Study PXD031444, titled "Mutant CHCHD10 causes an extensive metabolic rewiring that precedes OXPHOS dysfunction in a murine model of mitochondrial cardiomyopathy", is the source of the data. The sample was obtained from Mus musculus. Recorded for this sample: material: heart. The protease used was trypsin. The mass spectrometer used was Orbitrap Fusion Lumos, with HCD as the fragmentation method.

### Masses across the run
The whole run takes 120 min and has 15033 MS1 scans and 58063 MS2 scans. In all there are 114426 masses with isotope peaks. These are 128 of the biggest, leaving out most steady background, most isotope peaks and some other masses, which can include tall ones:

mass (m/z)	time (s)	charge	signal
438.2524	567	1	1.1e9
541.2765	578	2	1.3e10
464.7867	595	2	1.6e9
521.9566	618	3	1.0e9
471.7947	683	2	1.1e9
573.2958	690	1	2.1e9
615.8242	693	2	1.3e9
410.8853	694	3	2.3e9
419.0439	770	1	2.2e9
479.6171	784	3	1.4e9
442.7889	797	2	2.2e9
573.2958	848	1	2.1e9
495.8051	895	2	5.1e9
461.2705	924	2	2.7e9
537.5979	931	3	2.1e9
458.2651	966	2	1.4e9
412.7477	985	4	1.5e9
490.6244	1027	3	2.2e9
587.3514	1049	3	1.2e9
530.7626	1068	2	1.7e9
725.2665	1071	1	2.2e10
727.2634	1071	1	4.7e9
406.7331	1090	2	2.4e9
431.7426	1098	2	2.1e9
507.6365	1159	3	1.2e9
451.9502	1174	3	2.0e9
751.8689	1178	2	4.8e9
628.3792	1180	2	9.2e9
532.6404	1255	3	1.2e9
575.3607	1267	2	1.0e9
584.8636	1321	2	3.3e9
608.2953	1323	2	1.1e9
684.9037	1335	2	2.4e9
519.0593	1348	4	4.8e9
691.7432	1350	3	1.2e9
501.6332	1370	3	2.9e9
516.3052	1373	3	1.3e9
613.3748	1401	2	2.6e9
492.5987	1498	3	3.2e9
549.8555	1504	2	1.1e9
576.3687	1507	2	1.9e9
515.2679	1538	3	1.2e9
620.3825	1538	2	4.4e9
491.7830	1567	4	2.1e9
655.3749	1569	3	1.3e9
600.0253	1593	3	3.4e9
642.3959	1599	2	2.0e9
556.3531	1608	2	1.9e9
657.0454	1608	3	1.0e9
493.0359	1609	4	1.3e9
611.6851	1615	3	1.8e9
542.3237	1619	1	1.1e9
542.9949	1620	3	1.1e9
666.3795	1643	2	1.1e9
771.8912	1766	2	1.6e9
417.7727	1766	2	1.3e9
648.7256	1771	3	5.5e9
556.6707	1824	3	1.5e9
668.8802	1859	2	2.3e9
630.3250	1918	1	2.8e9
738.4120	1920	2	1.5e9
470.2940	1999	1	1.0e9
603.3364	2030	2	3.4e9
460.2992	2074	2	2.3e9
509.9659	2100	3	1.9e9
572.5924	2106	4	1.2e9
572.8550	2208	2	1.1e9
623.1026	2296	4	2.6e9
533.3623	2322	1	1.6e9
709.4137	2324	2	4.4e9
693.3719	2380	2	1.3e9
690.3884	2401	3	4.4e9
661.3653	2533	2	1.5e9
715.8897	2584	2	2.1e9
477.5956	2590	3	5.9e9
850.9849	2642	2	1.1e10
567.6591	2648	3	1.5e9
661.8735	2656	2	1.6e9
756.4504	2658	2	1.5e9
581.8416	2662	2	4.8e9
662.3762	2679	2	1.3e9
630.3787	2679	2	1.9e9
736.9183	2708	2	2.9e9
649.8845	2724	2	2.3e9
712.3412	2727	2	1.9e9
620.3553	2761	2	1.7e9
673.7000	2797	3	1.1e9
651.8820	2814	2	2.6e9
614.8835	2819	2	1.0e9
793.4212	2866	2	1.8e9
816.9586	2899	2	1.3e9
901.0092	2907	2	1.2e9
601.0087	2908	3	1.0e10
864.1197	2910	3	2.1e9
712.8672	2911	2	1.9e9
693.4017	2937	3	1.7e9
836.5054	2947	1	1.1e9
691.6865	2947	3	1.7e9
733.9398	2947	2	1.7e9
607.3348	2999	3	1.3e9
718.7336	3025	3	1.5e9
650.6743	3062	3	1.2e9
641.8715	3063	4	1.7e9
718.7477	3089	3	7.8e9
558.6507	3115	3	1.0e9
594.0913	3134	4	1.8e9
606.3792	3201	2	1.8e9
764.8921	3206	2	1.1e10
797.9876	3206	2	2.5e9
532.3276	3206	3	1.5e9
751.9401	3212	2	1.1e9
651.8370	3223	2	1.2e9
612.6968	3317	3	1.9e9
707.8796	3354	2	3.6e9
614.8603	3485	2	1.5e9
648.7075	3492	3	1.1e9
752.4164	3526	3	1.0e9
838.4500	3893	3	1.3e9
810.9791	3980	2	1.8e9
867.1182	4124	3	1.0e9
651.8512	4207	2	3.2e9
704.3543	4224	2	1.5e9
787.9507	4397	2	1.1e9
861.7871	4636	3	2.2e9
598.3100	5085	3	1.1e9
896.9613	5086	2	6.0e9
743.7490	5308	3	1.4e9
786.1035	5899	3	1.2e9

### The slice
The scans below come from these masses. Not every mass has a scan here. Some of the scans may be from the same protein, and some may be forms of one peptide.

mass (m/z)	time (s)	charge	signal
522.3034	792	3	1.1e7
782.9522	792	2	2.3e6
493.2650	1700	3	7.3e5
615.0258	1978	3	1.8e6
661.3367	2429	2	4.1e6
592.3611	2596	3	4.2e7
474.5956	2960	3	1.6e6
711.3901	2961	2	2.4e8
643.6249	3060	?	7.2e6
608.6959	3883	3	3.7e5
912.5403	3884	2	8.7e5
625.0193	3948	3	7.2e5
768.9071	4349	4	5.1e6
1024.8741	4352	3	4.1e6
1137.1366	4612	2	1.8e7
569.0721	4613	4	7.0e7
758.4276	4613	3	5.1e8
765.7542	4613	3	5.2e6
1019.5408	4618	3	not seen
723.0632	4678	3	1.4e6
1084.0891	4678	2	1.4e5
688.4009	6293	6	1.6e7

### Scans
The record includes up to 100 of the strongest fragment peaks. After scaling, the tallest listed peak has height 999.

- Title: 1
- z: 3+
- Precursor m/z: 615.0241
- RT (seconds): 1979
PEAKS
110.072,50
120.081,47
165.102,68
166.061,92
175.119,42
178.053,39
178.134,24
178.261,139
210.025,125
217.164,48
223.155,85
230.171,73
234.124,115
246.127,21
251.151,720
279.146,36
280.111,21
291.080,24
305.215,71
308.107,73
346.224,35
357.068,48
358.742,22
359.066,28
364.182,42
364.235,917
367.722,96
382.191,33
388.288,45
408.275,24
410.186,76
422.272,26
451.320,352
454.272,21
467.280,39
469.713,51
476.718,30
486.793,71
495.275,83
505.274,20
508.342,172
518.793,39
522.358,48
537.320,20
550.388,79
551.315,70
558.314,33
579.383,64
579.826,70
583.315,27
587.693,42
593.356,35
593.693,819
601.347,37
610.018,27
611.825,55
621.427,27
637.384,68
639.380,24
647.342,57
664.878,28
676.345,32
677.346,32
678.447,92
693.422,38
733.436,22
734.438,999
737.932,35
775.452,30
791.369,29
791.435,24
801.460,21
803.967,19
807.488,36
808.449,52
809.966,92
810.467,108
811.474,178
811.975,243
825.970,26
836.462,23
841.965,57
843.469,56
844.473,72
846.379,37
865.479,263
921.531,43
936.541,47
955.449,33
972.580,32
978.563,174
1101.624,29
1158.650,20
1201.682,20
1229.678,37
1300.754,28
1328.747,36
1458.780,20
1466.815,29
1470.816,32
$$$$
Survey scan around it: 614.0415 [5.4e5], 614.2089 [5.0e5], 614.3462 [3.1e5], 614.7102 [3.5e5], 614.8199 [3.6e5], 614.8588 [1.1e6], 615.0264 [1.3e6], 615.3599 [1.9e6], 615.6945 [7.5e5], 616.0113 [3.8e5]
What each peak is:
451.32 → y1
550.39 → y2
621.43 → y3
678.45 → y4
807.49 → y5
936.54 → y6
454.27 → b5^2
518.79 → b6^2
583.32 → b7^2
611.83 → b8^2
647.34 → b9^2
791.44 → b4-NH3
972.58 → b6-CH4SO
1101.62 → b7-CH4SO
1158.65 → b8-CH4SO
1229.68 → b9-CH4SO
1328.75 → b10-CH4SO
593.69 → precursor-CH4SO^3
305.22 → whole tag
Candidates:
#1 [TMTpro]-RM[Oxidation]SLVEEGAVK[TMTpro] | 90%
From: Glycogen phosphorylase, muscle form (Pygm, Q9WUB3)

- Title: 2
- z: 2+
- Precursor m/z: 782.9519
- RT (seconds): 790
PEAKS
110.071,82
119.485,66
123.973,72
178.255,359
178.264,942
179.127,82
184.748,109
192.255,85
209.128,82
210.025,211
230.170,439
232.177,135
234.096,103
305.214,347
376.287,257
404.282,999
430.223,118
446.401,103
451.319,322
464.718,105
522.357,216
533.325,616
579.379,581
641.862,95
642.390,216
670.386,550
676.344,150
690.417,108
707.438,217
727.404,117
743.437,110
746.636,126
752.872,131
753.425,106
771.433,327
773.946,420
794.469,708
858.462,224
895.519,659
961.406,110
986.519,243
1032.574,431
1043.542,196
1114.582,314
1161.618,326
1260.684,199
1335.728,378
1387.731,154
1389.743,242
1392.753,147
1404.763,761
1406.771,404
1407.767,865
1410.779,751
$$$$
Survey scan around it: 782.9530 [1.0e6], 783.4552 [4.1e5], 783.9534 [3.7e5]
What each peak is:
451.32 → y1
522.36 → y2
579.38 → y3
707.44 → y4
794.47 → y5
895.52 → y6
1032.57 → y7
1161.62 → y8
404.28 → b1
533.33 → b2
670.39 → b3
771.43 → b4
858.46 → b5
986.52 → b6
1043.54 → b7
1114.58 → b8
690.42 → y4-NH3
753.43 → b4-H2O
376.29 → a1
642.39 → a3
743.44 → a4
773.95 → precursor-H2O^2
110.07 → imm. H
305.21 → whole tag
Candidates:
#1 [TMTpro]-VEHTSQGAK[TMTpro] | 99%
From: Glycogen phosphorylase, muscle form (Pygm, Q9WUB3)

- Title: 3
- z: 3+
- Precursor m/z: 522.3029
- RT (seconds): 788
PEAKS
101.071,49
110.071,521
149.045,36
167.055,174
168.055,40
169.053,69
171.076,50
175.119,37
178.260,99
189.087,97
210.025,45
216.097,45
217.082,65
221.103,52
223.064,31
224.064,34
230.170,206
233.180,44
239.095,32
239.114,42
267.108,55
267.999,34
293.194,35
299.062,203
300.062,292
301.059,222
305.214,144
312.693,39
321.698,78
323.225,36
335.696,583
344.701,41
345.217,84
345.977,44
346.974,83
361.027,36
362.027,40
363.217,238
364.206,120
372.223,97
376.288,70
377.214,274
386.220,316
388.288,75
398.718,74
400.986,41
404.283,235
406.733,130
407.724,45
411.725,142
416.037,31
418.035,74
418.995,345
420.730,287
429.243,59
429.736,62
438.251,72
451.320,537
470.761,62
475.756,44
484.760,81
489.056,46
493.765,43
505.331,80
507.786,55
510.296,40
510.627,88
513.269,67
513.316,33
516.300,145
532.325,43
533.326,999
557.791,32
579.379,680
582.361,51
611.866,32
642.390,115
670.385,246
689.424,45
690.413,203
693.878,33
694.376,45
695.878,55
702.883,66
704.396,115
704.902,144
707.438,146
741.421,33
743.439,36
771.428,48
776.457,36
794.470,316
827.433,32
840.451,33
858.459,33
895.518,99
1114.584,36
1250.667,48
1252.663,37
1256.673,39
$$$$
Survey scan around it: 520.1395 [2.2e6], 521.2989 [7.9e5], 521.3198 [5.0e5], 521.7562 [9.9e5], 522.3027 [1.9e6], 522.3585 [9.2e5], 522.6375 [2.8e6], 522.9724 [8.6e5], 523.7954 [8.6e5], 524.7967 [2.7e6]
The same neutral mass as scan 2, in a different charge state and at about the same time. The peaks in common include scan 2's b4, b5, b8, y1, y3, y4, y5 and y6.
What each peak is:
451.32 → y1
579.38 → y3
707.44 → y4
794.47 → y5
895.52 → y6
404.28 → b1
533.33 → b2
670.39 → b3
335.70 → b3^2
771.43 → b4
386.22 → b4^2
858.46 → b5
429.74 → b5^2
493.77 → b6^2
1114.58 → b8
557.79 → b8^2
689.42 → y4-H2O
690.41 → y4-NH3
776.46 → y5-H2O
507.79 → y7-H2O^2
377.21 → b4-H2O^2
840.45 → b5-H2O
420.73 → b5-H2O^2
484.76 → b6-H2O^2
513.27 → b7-H2O^2
376.29 → a1
505.33 → a2
642.39 → a3
743.44 → a4
516.30 → precursor-H2O^3
171.08 → internal TS-H2O
189.09 → internal TS
216.10 → internal SQ
221.10 → internal HT-H2O
239.11 → internal HT
267.11 → internal EH
101.07 → imm. Q
110.07 → imm. H
305.21 → whole tag
Candidates:
#1 [TMTpro]-VEHTSQGAK[TMTpro] | 99%
From: Glycogen phosphorylase, muscle form (Pygm, Q9WUB3)

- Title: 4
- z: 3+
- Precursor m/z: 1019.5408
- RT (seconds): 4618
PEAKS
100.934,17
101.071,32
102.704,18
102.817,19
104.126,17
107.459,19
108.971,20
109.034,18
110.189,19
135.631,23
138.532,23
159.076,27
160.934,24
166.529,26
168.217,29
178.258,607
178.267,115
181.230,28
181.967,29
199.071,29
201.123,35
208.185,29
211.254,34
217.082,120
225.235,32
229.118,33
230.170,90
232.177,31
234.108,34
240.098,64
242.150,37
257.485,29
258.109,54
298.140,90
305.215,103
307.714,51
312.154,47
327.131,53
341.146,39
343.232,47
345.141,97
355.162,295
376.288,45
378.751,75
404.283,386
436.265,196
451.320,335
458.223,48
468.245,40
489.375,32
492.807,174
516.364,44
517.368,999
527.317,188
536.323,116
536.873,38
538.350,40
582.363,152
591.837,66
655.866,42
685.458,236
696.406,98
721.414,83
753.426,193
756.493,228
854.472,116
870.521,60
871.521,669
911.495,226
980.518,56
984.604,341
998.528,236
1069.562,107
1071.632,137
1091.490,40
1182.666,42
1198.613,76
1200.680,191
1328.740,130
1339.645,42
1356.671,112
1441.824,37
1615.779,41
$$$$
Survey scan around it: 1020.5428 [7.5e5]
What each peak is:
451.32 → y1
582.36 → y2
696.41 → y3
753.43 → y4
854.47 → y5
911.50 → y6
998.53 → y7
1069.56 → y8
1198.61 → y9
1356.67 → y11
1615.78 → y14
404.28 → b1
517.37 → b2
685.46 → b4
756.49 → b5
871.52 → b6
984.60 → b7
1071.63 → b8
1200.68 → b9
1328.74 → b10
1441.82 → b11
980.52 → y7-H2O
1339.65 → y11-NH3
1182.67 → b9-H2O
376.29 → a1
489.38 → a2
159.08 → internal GT
199.07 → internal SE-H2O
201.12 → internal LS
217.08 → internal SE
229.12 → internal DL
240.10 → internal EQ-H2O
242.15 → internal QI
258.11 → internal EQ
327.13 → internal SEQ-H2O
345.14 → internal SEQ
355.16 → internal PAAD
458.22 → internal LSEQ
468.25 → internal PAADL
101.07 → imm. Q
305.22 → whole tag
Candidates:
#1 [TMTpro]-VIPAADLSEQISTAGTEASGTGNMK[TMTpro] | 99%
From: Glycogen phosphorylase, muscle form (Pygm, Q9WUB3)

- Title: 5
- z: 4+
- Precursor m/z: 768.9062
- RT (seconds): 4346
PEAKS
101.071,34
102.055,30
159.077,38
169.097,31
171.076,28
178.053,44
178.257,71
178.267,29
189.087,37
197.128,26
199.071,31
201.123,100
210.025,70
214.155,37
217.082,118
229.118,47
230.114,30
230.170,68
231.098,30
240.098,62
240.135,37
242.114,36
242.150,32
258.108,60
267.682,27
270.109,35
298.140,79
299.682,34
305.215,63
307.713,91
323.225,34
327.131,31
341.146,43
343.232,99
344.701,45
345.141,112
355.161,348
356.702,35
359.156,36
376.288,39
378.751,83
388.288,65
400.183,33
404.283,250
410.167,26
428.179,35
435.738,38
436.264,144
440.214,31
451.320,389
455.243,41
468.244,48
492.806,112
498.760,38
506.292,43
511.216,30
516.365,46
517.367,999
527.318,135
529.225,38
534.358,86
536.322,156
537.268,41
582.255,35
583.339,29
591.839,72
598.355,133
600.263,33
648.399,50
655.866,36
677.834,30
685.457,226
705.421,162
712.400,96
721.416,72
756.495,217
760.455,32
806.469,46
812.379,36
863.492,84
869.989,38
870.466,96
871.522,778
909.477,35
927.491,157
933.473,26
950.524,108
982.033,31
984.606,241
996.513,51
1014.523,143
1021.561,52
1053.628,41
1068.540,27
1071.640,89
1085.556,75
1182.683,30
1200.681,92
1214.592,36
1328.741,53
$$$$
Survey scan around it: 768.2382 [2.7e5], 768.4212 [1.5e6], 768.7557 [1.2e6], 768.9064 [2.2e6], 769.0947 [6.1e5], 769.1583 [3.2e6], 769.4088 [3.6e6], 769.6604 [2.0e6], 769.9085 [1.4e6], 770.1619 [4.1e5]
Compared with scan 4, this peptide measures about 16.00 Da heavier. Shared peaks include scan 4's b4, b5, b6, b7, b8, b9, b10 and y1. Shifted by that mass: scan 4's y2 to 598.36, y3 to 712.40, y5 to 870.47, y6 to 927.49, y7 to 1014.52.
What each peak is:
451.32 → y1
598.36 → y2
299.68 → y2^2
712.40 → y3
356.70 → y3^2
870.47 → y5
435.74 → y5^2
927.49 → y6
1014.52 → y7
1085.56 → y8
1214.59 → y9
404.28 → b1
517.37 → b2
685.46 → b4
756.50 → b5
871.52 → b6
984.61 → b7
1071.64 → b8
1200.68 → b9
1328.74 → b10
534.36 → y2-CH4SO
267.68 → y2-CH4SO^2
648.40 → y3-CH4SO
705.42 → y4-CH4SO
806.47 → y5-CH4SO
863.49 → y6-CH4SO
909.48 → y6-H2O
455.24 → y6-H2O^2
950.52 → y7-CH4SO
996.51 → y7-H2O
498.76 → y7-H2O^2
1021.56 → y8-CH4SO
1068.54 → y8-NH3
677.83 → y11-H2O^2
1053.63 → b8-H2O
376.29 → a1
159.08 → internal GT
169.10 → internal PA
171.08 → internal ST-H2O
189.09 → internal ST
199.07 → internal SE-H2O
201.12 → internal LS
214.16 → internal QI-CO
217.08 → internal SE
229.12 → internal DL
230.11 → internal TAG
231.10 → internal TE
240.10 → internal EQ-H2O
240.14 → internal PAA
242.15 → internal QI
258.11 → internal EQ
327.13 → internal SEQ-H2O
345.14 → internal SEQ
355.16 → internal PAAD
359.16 → internal AGTE
468.24 → internal PAADL
101.07 → imm. Q
102.06 → imm. E
305.22 → whole tag
Candidates:
#1 [TMTpro]-VIPAADLSEQISTAGTEASGTGNM[Oxidation]K[TMTpro] | 99%
From: Glycogen phosphorylase, muscle form (Pygm, Q9WUB3)

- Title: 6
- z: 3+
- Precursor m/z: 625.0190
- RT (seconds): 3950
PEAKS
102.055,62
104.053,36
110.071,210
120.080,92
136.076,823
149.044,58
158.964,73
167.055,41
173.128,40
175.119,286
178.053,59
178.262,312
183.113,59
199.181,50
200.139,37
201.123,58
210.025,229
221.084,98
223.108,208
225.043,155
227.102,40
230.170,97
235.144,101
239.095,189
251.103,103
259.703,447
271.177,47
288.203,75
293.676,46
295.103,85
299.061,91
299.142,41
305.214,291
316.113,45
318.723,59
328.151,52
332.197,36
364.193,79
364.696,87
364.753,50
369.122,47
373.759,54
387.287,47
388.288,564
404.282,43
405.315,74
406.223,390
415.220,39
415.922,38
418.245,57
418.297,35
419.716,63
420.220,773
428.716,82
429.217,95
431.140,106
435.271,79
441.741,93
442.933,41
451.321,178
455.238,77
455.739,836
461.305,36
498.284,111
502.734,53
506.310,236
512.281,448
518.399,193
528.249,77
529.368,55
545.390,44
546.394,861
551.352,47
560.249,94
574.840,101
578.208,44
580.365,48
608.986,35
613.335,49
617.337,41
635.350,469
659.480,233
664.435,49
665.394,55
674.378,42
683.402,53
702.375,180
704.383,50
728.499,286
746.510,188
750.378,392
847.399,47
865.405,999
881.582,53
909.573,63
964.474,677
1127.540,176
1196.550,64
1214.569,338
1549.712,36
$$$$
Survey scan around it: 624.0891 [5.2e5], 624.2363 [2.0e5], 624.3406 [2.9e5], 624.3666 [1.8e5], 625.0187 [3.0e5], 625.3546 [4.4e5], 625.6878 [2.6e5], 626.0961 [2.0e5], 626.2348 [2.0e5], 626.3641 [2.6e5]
What each peak is:
175.12 → y1
288.20 → y2
435.27 → y3
506.31 → y4
635.35 → y5
750.38 → y6
865.41 → y7
964.47 → y8
1127.54 → y9
1214.57 → y10
546.39 → b2
659.48 → b3
746.51 → b4
373.76 → b4^2
909.57 → b5
271.18 → y2-NH3
418.25 → y3-NH3
617.34 → y5-H2O
847.40 → y7-H2O
1196.55 → y10-H2O
529.37 → b2-NH3
728.50 → b4-H2O
364.75 → b4-H2O^2
405.32 → a1
518.40 → a2
881.58 → a5
173.13 → internal LS-CO
183.11 → internal LS-H2O
201.12 → internal LS
223.11 → internal SY-CO
251.10 → internal SY
316.11 → internal DEA
332.20 → internal AFI
431.14 → internal DDEA
102.06 → imm. E
120.08 → imm. F
136.08 → imm. Y
305.21 → whole tag
Candidates:
#1 K[TMTpro]LLSYVDDEAFIR | 98%
From: Glycogen phosphorylase, muscle form (Pygm, Q9WUB3)

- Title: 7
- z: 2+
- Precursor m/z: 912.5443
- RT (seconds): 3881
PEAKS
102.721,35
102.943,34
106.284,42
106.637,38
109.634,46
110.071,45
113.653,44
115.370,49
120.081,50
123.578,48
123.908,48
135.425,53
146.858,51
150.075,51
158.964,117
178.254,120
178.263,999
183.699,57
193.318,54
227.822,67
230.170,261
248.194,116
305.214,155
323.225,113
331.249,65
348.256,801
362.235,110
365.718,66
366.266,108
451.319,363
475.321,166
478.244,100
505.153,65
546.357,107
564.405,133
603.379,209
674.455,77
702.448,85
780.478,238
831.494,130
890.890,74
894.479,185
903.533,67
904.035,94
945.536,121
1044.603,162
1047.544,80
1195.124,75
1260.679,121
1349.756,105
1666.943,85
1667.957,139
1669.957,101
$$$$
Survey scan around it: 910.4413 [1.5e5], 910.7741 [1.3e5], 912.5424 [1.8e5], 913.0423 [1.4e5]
What each peak is:
451.32 → y1
564.41 → y2
780.48 → y4
1349.76 → y10
362.24 → b1
475.32 → b2
546.36 → b3
603.38 → b4
702.45 → b5
831.49 → b6
945.54 → b7
1044.60 → b8
1260.68 → b10
674.46 → a5
903.53 → precursor-H2O^2
904.04 → precursor-NH3^2
305.21 → whole tag
Candidates:
#1 [TMTpro]-GLAGVENVSELK[TMTpro] | 99%
From: Glycogen phosphorylase, muscle form (Pygm, Q9WUB3)

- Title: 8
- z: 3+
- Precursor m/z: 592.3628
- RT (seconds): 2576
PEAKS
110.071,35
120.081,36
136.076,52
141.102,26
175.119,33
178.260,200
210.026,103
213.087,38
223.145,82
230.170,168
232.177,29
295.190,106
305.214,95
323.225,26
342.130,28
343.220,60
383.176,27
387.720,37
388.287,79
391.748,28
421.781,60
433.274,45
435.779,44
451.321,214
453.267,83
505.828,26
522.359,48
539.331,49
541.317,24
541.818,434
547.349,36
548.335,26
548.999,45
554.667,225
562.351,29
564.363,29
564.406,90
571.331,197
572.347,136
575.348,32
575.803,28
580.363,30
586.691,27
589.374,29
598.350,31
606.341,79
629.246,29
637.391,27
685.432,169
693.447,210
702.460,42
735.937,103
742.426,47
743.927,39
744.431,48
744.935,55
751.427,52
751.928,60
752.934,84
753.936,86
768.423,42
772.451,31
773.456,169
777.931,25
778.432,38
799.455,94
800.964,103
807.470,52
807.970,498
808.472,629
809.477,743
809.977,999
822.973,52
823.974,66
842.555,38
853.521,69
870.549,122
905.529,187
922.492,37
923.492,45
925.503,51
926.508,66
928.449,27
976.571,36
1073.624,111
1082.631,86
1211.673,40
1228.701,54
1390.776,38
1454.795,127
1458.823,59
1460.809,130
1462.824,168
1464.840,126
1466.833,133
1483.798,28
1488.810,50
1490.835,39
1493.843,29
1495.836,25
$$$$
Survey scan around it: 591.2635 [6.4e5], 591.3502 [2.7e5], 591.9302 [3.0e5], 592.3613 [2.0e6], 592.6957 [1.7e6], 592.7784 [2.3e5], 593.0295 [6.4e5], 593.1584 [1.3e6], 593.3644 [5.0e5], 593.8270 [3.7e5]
What each peak is:
564.41 → y2
693.45 → y3
808.47 → y4
905.53 → y5
453.27 → y5^2
976.57 → y6
1073.62 → y7
433.27 → b1
589.37 → b2
295.19 → b2^2
702.46 → b3
870.55 → b5
435.78 → b5^2
1082.63 → b7
541.82 → b7^2
1211.67 → b8
606.34 → b8^2
572.35 → b2-NH3
685.43 → b3-NH3
343.22 → b3-NH3^2
391.75 → b4-NH3^2
853.52 → b5-NH3
842.56 → a5
586.69 → precursor-NH3^3
342.13 → internal PDE
305.21 → whole tag
Candidates:
#1 [TMTpro]-QRLPAPDEK[TMTpro]I | 99%
From: Glycogen phosphorylase, muscle form (Pygm, Q9WUB3)

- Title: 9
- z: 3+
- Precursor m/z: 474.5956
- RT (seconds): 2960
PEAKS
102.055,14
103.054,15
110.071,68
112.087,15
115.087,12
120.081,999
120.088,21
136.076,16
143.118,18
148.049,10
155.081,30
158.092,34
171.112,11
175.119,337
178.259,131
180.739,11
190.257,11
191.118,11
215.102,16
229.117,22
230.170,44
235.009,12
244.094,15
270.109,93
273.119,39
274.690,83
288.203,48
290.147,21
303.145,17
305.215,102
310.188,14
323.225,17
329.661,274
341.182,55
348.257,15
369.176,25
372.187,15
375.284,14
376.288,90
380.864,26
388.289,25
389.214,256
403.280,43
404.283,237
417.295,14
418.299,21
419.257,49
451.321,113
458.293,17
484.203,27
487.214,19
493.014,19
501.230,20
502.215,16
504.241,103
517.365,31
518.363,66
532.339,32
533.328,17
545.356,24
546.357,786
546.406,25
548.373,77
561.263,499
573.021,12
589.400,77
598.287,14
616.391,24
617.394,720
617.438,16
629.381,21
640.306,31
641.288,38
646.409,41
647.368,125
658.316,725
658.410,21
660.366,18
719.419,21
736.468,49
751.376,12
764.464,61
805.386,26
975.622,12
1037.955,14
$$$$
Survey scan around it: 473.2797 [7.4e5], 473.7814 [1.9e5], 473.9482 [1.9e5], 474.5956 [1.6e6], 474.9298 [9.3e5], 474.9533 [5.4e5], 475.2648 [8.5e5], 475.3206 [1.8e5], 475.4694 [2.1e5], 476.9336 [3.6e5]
What each peak is:
175.12 → y1
290.15 → y2
389.21 → y3
504.24 → y4
561.26 → y5
658.32 → y6
329.66 → y6^2
805.39 → y7
404.28 → b1
546.36 → b3
617.39 → b4
764.46 → b5
158.09 → y1-NH3
273.12 → y2-NH3
372.19 → y3-NH3
487.21 → y4-NH3
640.31 → y6-H2O
641.29 → y6-NH3
376.29 → a1
518.36 → a3
589.40 → a4
736.47 → a5
155.08 → internal PG
215.10 → internal DV
270.11 → internal PGD
369.18 → internal PGDV
484.20 → internal PGDVD
112.09 → imm. R-NH3
120.08 → imm. F
305.22 → whole tag
Candidates:
#1 [TMTpro]-VAAAFPGDVDR | 99%
From: Glycogen phosphorylase, muscle form (Pygm, Q9WUB3)

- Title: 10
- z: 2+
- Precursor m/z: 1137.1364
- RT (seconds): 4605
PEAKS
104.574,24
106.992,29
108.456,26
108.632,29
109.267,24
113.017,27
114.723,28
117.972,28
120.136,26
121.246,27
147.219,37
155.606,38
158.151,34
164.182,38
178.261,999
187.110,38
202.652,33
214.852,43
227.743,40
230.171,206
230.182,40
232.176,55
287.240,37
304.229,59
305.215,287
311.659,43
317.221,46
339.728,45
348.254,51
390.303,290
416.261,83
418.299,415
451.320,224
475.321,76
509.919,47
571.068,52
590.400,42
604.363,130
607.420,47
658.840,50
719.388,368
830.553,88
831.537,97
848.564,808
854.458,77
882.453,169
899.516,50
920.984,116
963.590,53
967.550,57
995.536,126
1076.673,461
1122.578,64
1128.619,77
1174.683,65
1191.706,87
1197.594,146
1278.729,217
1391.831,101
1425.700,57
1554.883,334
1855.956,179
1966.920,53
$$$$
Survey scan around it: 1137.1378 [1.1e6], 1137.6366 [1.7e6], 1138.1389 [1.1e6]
What each peak is:
451.32 → y1
607.42 → y2
848.56 → y4
963.59 → y5
1076.67 → y6
1191.71 → y7
1278.73 → y8
1554.88 → y10
1855.96 → y13
418.30 → b1
475.32 → b2
604.36 → b3
719.39 → b4
882.45 → b5
995.54 → b6
1197.59 → b8
1425.70 → b10
590.40 → y2-NH3
830.55 → y4-H2O
831.54 → y4-NH3
1174.68 → y7-NH3
390.30 → a1
854.46 → a5
1128.62 → precursor-NH3^2
305.22 → whole tag
Candidates:
#1 [TMTpro]-IGEDYISDLDQLRK[TMTpro] | 99%
From: Glycogen phosphorylase, muscle form (Pygm, Q9WUB3)

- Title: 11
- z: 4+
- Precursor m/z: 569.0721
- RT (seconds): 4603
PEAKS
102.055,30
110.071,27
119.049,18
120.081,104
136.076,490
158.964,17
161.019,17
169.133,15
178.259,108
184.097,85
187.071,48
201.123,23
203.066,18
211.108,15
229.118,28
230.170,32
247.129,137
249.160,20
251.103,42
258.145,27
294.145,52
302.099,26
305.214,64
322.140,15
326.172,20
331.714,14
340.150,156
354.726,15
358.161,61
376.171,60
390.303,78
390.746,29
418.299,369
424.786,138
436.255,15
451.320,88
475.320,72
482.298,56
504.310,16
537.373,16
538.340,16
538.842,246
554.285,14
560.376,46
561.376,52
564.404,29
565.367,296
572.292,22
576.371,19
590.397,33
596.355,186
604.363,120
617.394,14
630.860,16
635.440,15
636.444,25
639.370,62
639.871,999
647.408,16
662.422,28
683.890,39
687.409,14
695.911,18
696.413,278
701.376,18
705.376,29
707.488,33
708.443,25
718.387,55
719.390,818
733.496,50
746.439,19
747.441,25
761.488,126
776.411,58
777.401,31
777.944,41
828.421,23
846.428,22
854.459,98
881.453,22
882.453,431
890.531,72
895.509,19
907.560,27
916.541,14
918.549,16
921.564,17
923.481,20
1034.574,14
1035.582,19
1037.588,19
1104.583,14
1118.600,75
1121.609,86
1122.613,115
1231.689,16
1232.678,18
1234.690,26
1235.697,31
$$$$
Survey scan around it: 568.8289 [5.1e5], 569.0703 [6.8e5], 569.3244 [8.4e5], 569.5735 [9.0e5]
The same neutral mass as scan 10, at another charge and at about the same time. Shared peaks include that scan's b1, b2, b3, b4, b5 and y1.
What each peak is:
451.32 → y1
424.79 → y4^2
482.30 → y5^2
538.84 → y6^2
596.36 → y7^2
639.87 → y8^2
696.41 → y9^2
777.94 → y10^2
418.30 → b1
475.32 → b2
604.36 → b3
719.39 → b4
882.45 → b5
590.40 → y2-NH3
630.86 → y8-H2O^2
687.41 → y9-H2O^2
701.38 → b4-H2O
390.30 → a1
576.37 → a3
854.46 → a5
187.07 → internal GE
201.12 → internal IS
203.07 → internal SD
229.12 → internal DL
302.10 → internal GED
102.06 → imm. E
136.08 → imm. Y
305.21 → whole tag
Candidates:
#1 [TMTpro]-IGEDYISDLDQLRK[TMTpro] | 99%
From: Glycogen phosphorylase, muscle form (Pygm, Q9WUB3)

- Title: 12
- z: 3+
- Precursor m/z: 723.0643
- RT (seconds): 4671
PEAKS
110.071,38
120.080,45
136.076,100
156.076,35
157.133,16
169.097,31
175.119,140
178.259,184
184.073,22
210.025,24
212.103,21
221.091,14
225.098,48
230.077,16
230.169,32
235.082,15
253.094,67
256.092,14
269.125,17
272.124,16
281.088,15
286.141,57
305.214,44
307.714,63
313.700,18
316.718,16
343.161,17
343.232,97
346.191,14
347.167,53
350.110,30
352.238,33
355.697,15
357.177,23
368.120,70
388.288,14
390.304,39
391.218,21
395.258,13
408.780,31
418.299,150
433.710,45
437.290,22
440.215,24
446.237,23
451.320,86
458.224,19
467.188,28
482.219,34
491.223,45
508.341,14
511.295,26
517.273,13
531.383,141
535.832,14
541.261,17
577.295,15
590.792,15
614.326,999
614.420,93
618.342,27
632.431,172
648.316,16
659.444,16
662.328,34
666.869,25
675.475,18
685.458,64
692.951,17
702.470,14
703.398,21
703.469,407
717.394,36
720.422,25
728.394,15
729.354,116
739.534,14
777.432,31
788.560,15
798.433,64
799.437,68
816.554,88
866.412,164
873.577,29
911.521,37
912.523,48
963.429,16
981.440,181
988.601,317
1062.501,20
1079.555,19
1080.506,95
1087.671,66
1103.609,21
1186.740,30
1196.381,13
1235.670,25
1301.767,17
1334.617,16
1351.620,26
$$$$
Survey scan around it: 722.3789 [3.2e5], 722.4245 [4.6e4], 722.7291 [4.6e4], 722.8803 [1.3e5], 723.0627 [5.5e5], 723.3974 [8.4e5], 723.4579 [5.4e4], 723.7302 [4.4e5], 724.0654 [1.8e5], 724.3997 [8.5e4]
What each peak is:
175.12 → y1
347.17 → y3
446.24 → y4
517.27 → y5
614.33 → y6
729.35 → y7
866.41 → y8
433.71 → y8^2
981.44 → y9
491.22 → y9^2
1080.51 → y10
1351.62 → y13
418.30 → b1
531.38 → b2
632.43 → b3
703.47 → b4
816.55 → b5
873.58 → b6
988.60 → b7
1087.67 → b8
1186.74 → b9
1301.77 → b10
777.43 → b12^2
963.43 → y9-H2O
482.22 → y9-H2O^2
1062.50 → y10-H2O
614.42 → b3-H2O
685.46 → b4-H2O
390.30 → a1
675.48 → a4
788.56 → a5
169.10 → internal PA
225.10 → internal N[Deamidated]H-CO
253.09 → internal N[Deamidated]H
272.12 → internal GDV
286.14 → internal IGD
343.16 → internal AVGD
357.18 → internal AIGD
368.12 → internal N[Deamidated]HD
440.22 → internal PAVGD
467.19 → internal VN[Deamidated]HD
110.07 → imm. H
305.21 → whole tag
Candidates:
#1 [TMTpro]-LITAIGDVVN[Deamidated]HDPAVGDR | 99%
From: Glycogen phosphorylase, muscle form (Pygm, Q9WUB3)

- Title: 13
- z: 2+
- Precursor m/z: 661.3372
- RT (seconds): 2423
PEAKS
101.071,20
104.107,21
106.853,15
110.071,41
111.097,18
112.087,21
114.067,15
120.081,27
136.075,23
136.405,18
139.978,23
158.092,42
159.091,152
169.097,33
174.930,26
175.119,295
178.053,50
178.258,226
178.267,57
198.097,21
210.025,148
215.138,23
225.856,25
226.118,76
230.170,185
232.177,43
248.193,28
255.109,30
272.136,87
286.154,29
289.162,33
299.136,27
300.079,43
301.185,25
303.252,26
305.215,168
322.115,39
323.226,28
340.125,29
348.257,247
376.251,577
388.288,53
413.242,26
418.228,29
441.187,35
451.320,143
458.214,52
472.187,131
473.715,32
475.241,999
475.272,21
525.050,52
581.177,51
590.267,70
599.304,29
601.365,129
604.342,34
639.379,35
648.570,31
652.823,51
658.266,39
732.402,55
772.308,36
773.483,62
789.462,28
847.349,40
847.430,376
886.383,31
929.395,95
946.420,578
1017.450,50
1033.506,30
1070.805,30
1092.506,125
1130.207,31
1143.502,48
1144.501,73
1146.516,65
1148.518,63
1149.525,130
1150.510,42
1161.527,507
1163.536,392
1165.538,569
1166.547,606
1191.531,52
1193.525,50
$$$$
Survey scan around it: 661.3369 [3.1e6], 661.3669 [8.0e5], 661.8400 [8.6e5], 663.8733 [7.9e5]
What each peak is:
175.12 → y1
289.16 → y2
475.24 → y3
590.27 → y4
946.42 → y7
473.72 → y7^2
376.25 → b1
601.37 → b3
732.40 → b4
847.43 → b5
1033.51 → b6
158.09 → y1-NH3
272.14 → y2-NH3
458.21 → y3-NH3
929.40 → y7-NH3
348.26 → a1
652.82 → precursor-NH3^2
226.12 → internal PQ
472.19 → internal PQMD
658.27 → internal PQMDW
772.31 → internal PQMDWN
101.07 → imm. Q
112.09 → imm. R-NH3
159.09 → imm. W
305.22 → whole tag
Candidates:
#1 [TMTpro]-APQMDWNR | 99%
From: Na(+)/H(+) exchange regulatory cofactor NHE-RF2 (Nherf2, Q9JHL1)

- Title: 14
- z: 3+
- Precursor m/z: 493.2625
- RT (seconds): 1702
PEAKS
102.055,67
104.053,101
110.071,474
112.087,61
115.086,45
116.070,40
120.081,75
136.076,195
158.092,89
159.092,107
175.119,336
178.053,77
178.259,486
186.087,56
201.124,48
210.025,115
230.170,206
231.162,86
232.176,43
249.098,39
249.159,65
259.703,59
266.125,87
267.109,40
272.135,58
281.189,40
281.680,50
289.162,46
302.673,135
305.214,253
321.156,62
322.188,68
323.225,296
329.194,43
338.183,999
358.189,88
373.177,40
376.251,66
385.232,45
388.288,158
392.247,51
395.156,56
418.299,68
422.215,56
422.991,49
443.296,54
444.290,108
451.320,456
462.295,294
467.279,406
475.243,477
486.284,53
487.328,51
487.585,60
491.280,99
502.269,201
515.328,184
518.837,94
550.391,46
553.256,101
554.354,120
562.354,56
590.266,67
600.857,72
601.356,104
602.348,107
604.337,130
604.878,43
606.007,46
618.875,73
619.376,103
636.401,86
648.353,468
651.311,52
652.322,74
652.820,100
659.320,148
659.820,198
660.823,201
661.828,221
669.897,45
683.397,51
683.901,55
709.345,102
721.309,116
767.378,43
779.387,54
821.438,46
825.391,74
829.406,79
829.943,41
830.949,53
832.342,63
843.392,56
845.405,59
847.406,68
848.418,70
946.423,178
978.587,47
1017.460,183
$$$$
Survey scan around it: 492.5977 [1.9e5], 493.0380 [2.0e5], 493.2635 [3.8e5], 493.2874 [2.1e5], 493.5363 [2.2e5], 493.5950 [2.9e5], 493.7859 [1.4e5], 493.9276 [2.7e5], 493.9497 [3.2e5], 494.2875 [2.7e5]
Relative to scan 13, the neutral mass is about 156.11 Da heavier. Recurring here: scan 13's y1, y2, y3, y4 and y7.
What each peak is:
175.12 → y1
289.16 → y2
475.24 → y3
590.27 → y4
721.31 → y5
946.42 → y7
1017.46 → y8
231.16 → b1^2
502.27 → b6^2
158.09 → y1-NH3
272.14 → y2-NH3
832.34 → y6-NH3
515.33 → b2-NH3
487.59 → precursor-NH3^3
104.05 → imm. M
112.09 → imm. R-NH3
159.09 → imm. W
305.21 → whole tag
Candidates:
#1 [TMTpro]-RAPQMDWNR | 99%
From: Na(+)/H(+) exchange regulatory cofactor NHE-RF2 (Nherf2, Q9JHL1)

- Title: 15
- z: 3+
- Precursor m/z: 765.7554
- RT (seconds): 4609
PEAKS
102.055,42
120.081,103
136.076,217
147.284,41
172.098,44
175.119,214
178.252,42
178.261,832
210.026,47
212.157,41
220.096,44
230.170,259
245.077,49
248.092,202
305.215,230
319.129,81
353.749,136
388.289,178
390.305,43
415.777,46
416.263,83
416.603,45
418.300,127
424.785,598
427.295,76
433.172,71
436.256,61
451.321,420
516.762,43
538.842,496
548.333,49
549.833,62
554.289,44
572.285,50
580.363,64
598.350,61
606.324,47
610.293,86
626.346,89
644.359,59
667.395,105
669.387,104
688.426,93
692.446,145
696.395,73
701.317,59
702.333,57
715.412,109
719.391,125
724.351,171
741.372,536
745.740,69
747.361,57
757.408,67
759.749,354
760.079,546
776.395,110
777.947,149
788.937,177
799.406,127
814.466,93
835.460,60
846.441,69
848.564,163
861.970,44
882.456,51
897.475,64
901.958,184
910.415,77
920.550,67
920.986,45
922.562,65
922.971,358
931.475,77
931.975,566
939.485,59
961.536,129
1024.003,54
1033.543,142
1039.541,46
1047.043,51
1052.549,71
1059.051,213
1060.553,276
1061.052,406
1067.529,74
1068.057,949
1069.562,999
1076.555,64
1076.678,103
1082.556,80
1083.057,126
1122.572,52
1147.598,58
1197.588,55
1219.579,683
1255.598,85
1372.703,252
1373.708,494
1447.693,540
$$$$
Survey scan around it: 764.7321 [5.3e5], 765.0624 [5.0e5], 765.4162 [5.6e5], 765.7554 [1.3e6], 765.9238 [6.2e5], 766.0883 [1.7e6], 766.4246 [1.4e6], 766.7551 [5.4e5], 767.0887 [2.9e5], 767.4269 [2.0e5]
Against scan 11, this peptide measures about 21.99 Da heavier. Shared peaks include that scan's b1, b4, b5, y1, y4^2 and y6^2. Moved by the same mass, divided by the ion's charge: that scan's y10^2 to 788.94.
What each peak is:
451.32 → y1
848.56 → y4
424.79 → y4^2
1076.68 → y6
538.84 → y6^2
788.94 → y10^2
939.49 → y13^2
418.30 → b1
719.39 → b4
882.46 → b5
1219.58 → b8
1447.69 → b10
922.97 → b13^2
901.96 → y12-H2O^2
390.31 → a1
759.75 → precursor-H2O^3
760.08 → precursor-NH3^3
102.06 → imm. E
136.08 → imm. Y
305.22 → whole tag
Candidates:
#1 [TMTpro]-IGEDYISDLDQLRK[TMTpro] with a sodium ion in place of a proton (+21.982 Da) (unlocalised) | 90%
From: Glycogen phosphorylase, muscle form (Pygm, Q9WUB3)

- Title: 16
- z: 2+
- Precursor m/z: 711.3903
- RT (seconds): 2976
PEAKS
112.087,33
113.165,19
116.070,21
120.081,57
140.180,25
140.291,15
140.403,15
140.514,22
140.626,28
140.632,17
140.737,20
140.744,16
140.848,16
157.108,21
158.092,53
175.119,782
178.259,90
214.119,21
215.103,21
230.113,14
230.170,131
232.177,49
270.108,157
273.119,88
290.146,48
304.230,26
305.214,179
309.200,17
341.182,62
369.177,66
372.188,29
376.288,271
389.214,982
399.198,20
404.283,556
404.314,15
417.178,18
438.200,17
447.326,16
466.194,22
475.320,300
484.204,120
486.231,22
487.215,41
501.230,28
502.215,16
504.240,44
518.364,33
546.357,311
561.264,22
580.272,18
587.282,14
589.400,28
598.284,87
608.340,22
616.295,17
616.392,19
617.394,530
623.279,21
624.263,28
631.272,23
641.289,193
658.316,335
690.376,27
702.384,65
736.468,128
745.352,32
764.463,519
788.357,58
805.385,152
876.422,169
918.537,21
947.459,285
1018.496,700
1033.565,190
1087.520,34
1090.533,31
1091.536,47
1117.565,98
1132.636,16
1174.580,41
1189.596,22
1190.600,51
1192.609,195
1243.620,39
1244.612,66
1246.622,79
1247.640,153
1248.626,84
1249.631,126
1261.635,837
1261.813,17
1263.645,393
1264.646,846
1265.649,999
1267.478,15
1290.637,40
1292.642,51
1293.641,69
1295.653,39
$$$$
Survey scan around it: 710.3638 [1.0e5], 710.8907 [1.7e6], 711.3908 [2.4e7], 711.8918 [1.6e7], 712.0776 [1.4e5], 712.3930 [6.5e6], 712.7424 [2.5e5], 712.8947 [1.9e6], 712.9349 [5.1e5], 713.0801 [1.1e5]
Same neutral mass as scan 9, at another charge and at about the same time. Recurring here: scan 9's b5, y1, y2, y3, y4, y5, y6 and y7.
What each peak is:
175.12 → y1
290.15 → y2
389.21 → y3
504.24 → y4
561.26 → y5
658.32 → y6
805.39 → y7
876.42 → y8
947.46 → y9
1018.50 → y10
404.28 → b1
475.32 → b2
546.36 → b3
617.39 → b4
764.46 → b5
918.54 → b7
1033.57 → b8
1132.64 → b9
157.11 → y1-H2O
158.09 → y1-NH3
273.12 → y2-NH3
372.19 → y3-NH3
486.23 → y4-H2O
487.22 → y4-NH3
641.29 → y6-NH3
788.36 → y7-NH3
376.29 → a1
447.33 → a2
518.36 → a3
589.40 → a4
736.47 → a5
702.38 → precursor-H2O^2
214.12 → internal AAA
215.10 → internal DV
270.11 → internal PGD
369.18 → internal PGDV
417.18 → internal FPGD
484.20 → internal PGDVD
112.09 → imm. R-NH3
120.08 → imm. F
305.21 → whole tag
Candidates:
#1 [TMTpro]-VAAAFPGDVDR | 99%
From: Glycogen phosphorylase, muscle form (Pygm, Q9WUB3)

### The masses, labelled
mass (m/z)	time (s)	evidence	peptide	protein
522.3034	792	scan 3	[TMTpro]-VEHTSQGAK[TMTpro]	Pygm
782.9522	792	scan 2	[TMTpro]-VEHTSQGAK[TMTpro]	Pygm
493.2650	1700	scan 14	[TMTpro]-RAPQMDWNR	Nherf2
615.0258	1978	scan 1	[TMTpro]-RM[Oxidation]SLVEEGAVK[TMTpro]	Pygm
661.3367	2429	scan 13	[TMTpro]-APQMDWNR	Nherf2
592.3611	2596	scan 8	[TMTpro]-QRLPAPDEK[TMTpro]I	Pygm
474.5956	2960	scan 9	[TMTpro]-VAAAFPGDVDR	Pygm
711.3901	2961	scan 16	[TMTpro]-VAAAFPGDVDR	Pygm
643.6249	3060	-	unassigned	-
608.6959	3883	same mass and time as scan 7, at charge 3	[TMTpro]-GLAGVENVSELK[TMTpro]	Pygm
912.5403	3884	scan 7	[TMTpro]-GLAGVENVSELK[TMTpro]	Pygm
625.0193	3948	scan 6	K[TMTpro]LLSYVDDEAFIR	Pygm
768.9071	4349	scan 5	[TMTpro]-VIPAADLSEQISTAGTEASGTGNM[Oxidation]K[TMTpro]	Pygm
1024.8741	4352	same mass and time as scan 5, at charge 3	[TMTpro]-VIPAADLSEQISTAGTEASGTGNM[Oxidation]K[TMTpro]	Pygm
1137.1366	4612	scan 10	[TMTpro]-IGEDYISDLDQLRK[TMTpro]	Pygm
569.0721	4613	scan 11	[TMTpro]-IGEDYISDLDQLRK[TMTpro]	Pygm
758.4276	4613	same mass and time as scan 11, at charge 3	[TMTpro]-IGEDYISDLDQLRK[TMTpro]	Pygm
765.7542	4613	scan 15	[TMTpro]-IGEDYISDLDQLRK[TMTpro] and a sodium ion in place of a proton (+21.982 Da), position not fixed by the fragments	Pygm
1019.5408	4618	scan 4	[TMTpro]-VIPAADLSEQISTAGTEASGTGNMK[TMTpro]	Pygm
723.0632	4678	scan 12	[TMTpro]-LITAIGDVVN[Deamidated]HDPAVGDR	Pygm
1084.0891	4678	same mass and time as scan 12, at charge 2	[TMTpro]-LITAIGDVVN[Deamidated]HDPAVGDR	Pygm
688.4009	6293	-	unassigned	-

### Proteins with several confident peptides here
- Scans 1, 2, 3, 4, 5, 6, 7, 8, 9, 10, 11, 12, 15 and 16: 9 peptides of Glycogen phosphorylase, muscle form (Pygm, Q9WUB3). These scans cover residues 18-29, 207-215, 415-425, 428-438, 508-533, 623-640, 657-681 and 833-842 of its 842 residues.
- Scans 13 and 14: 2 peptides of Na(+)/H(+) exchange regulatory cofactor NHE-RF2 (Nherf2, Q9JHL1). These scans cover residues 321-329 of its 337 residues.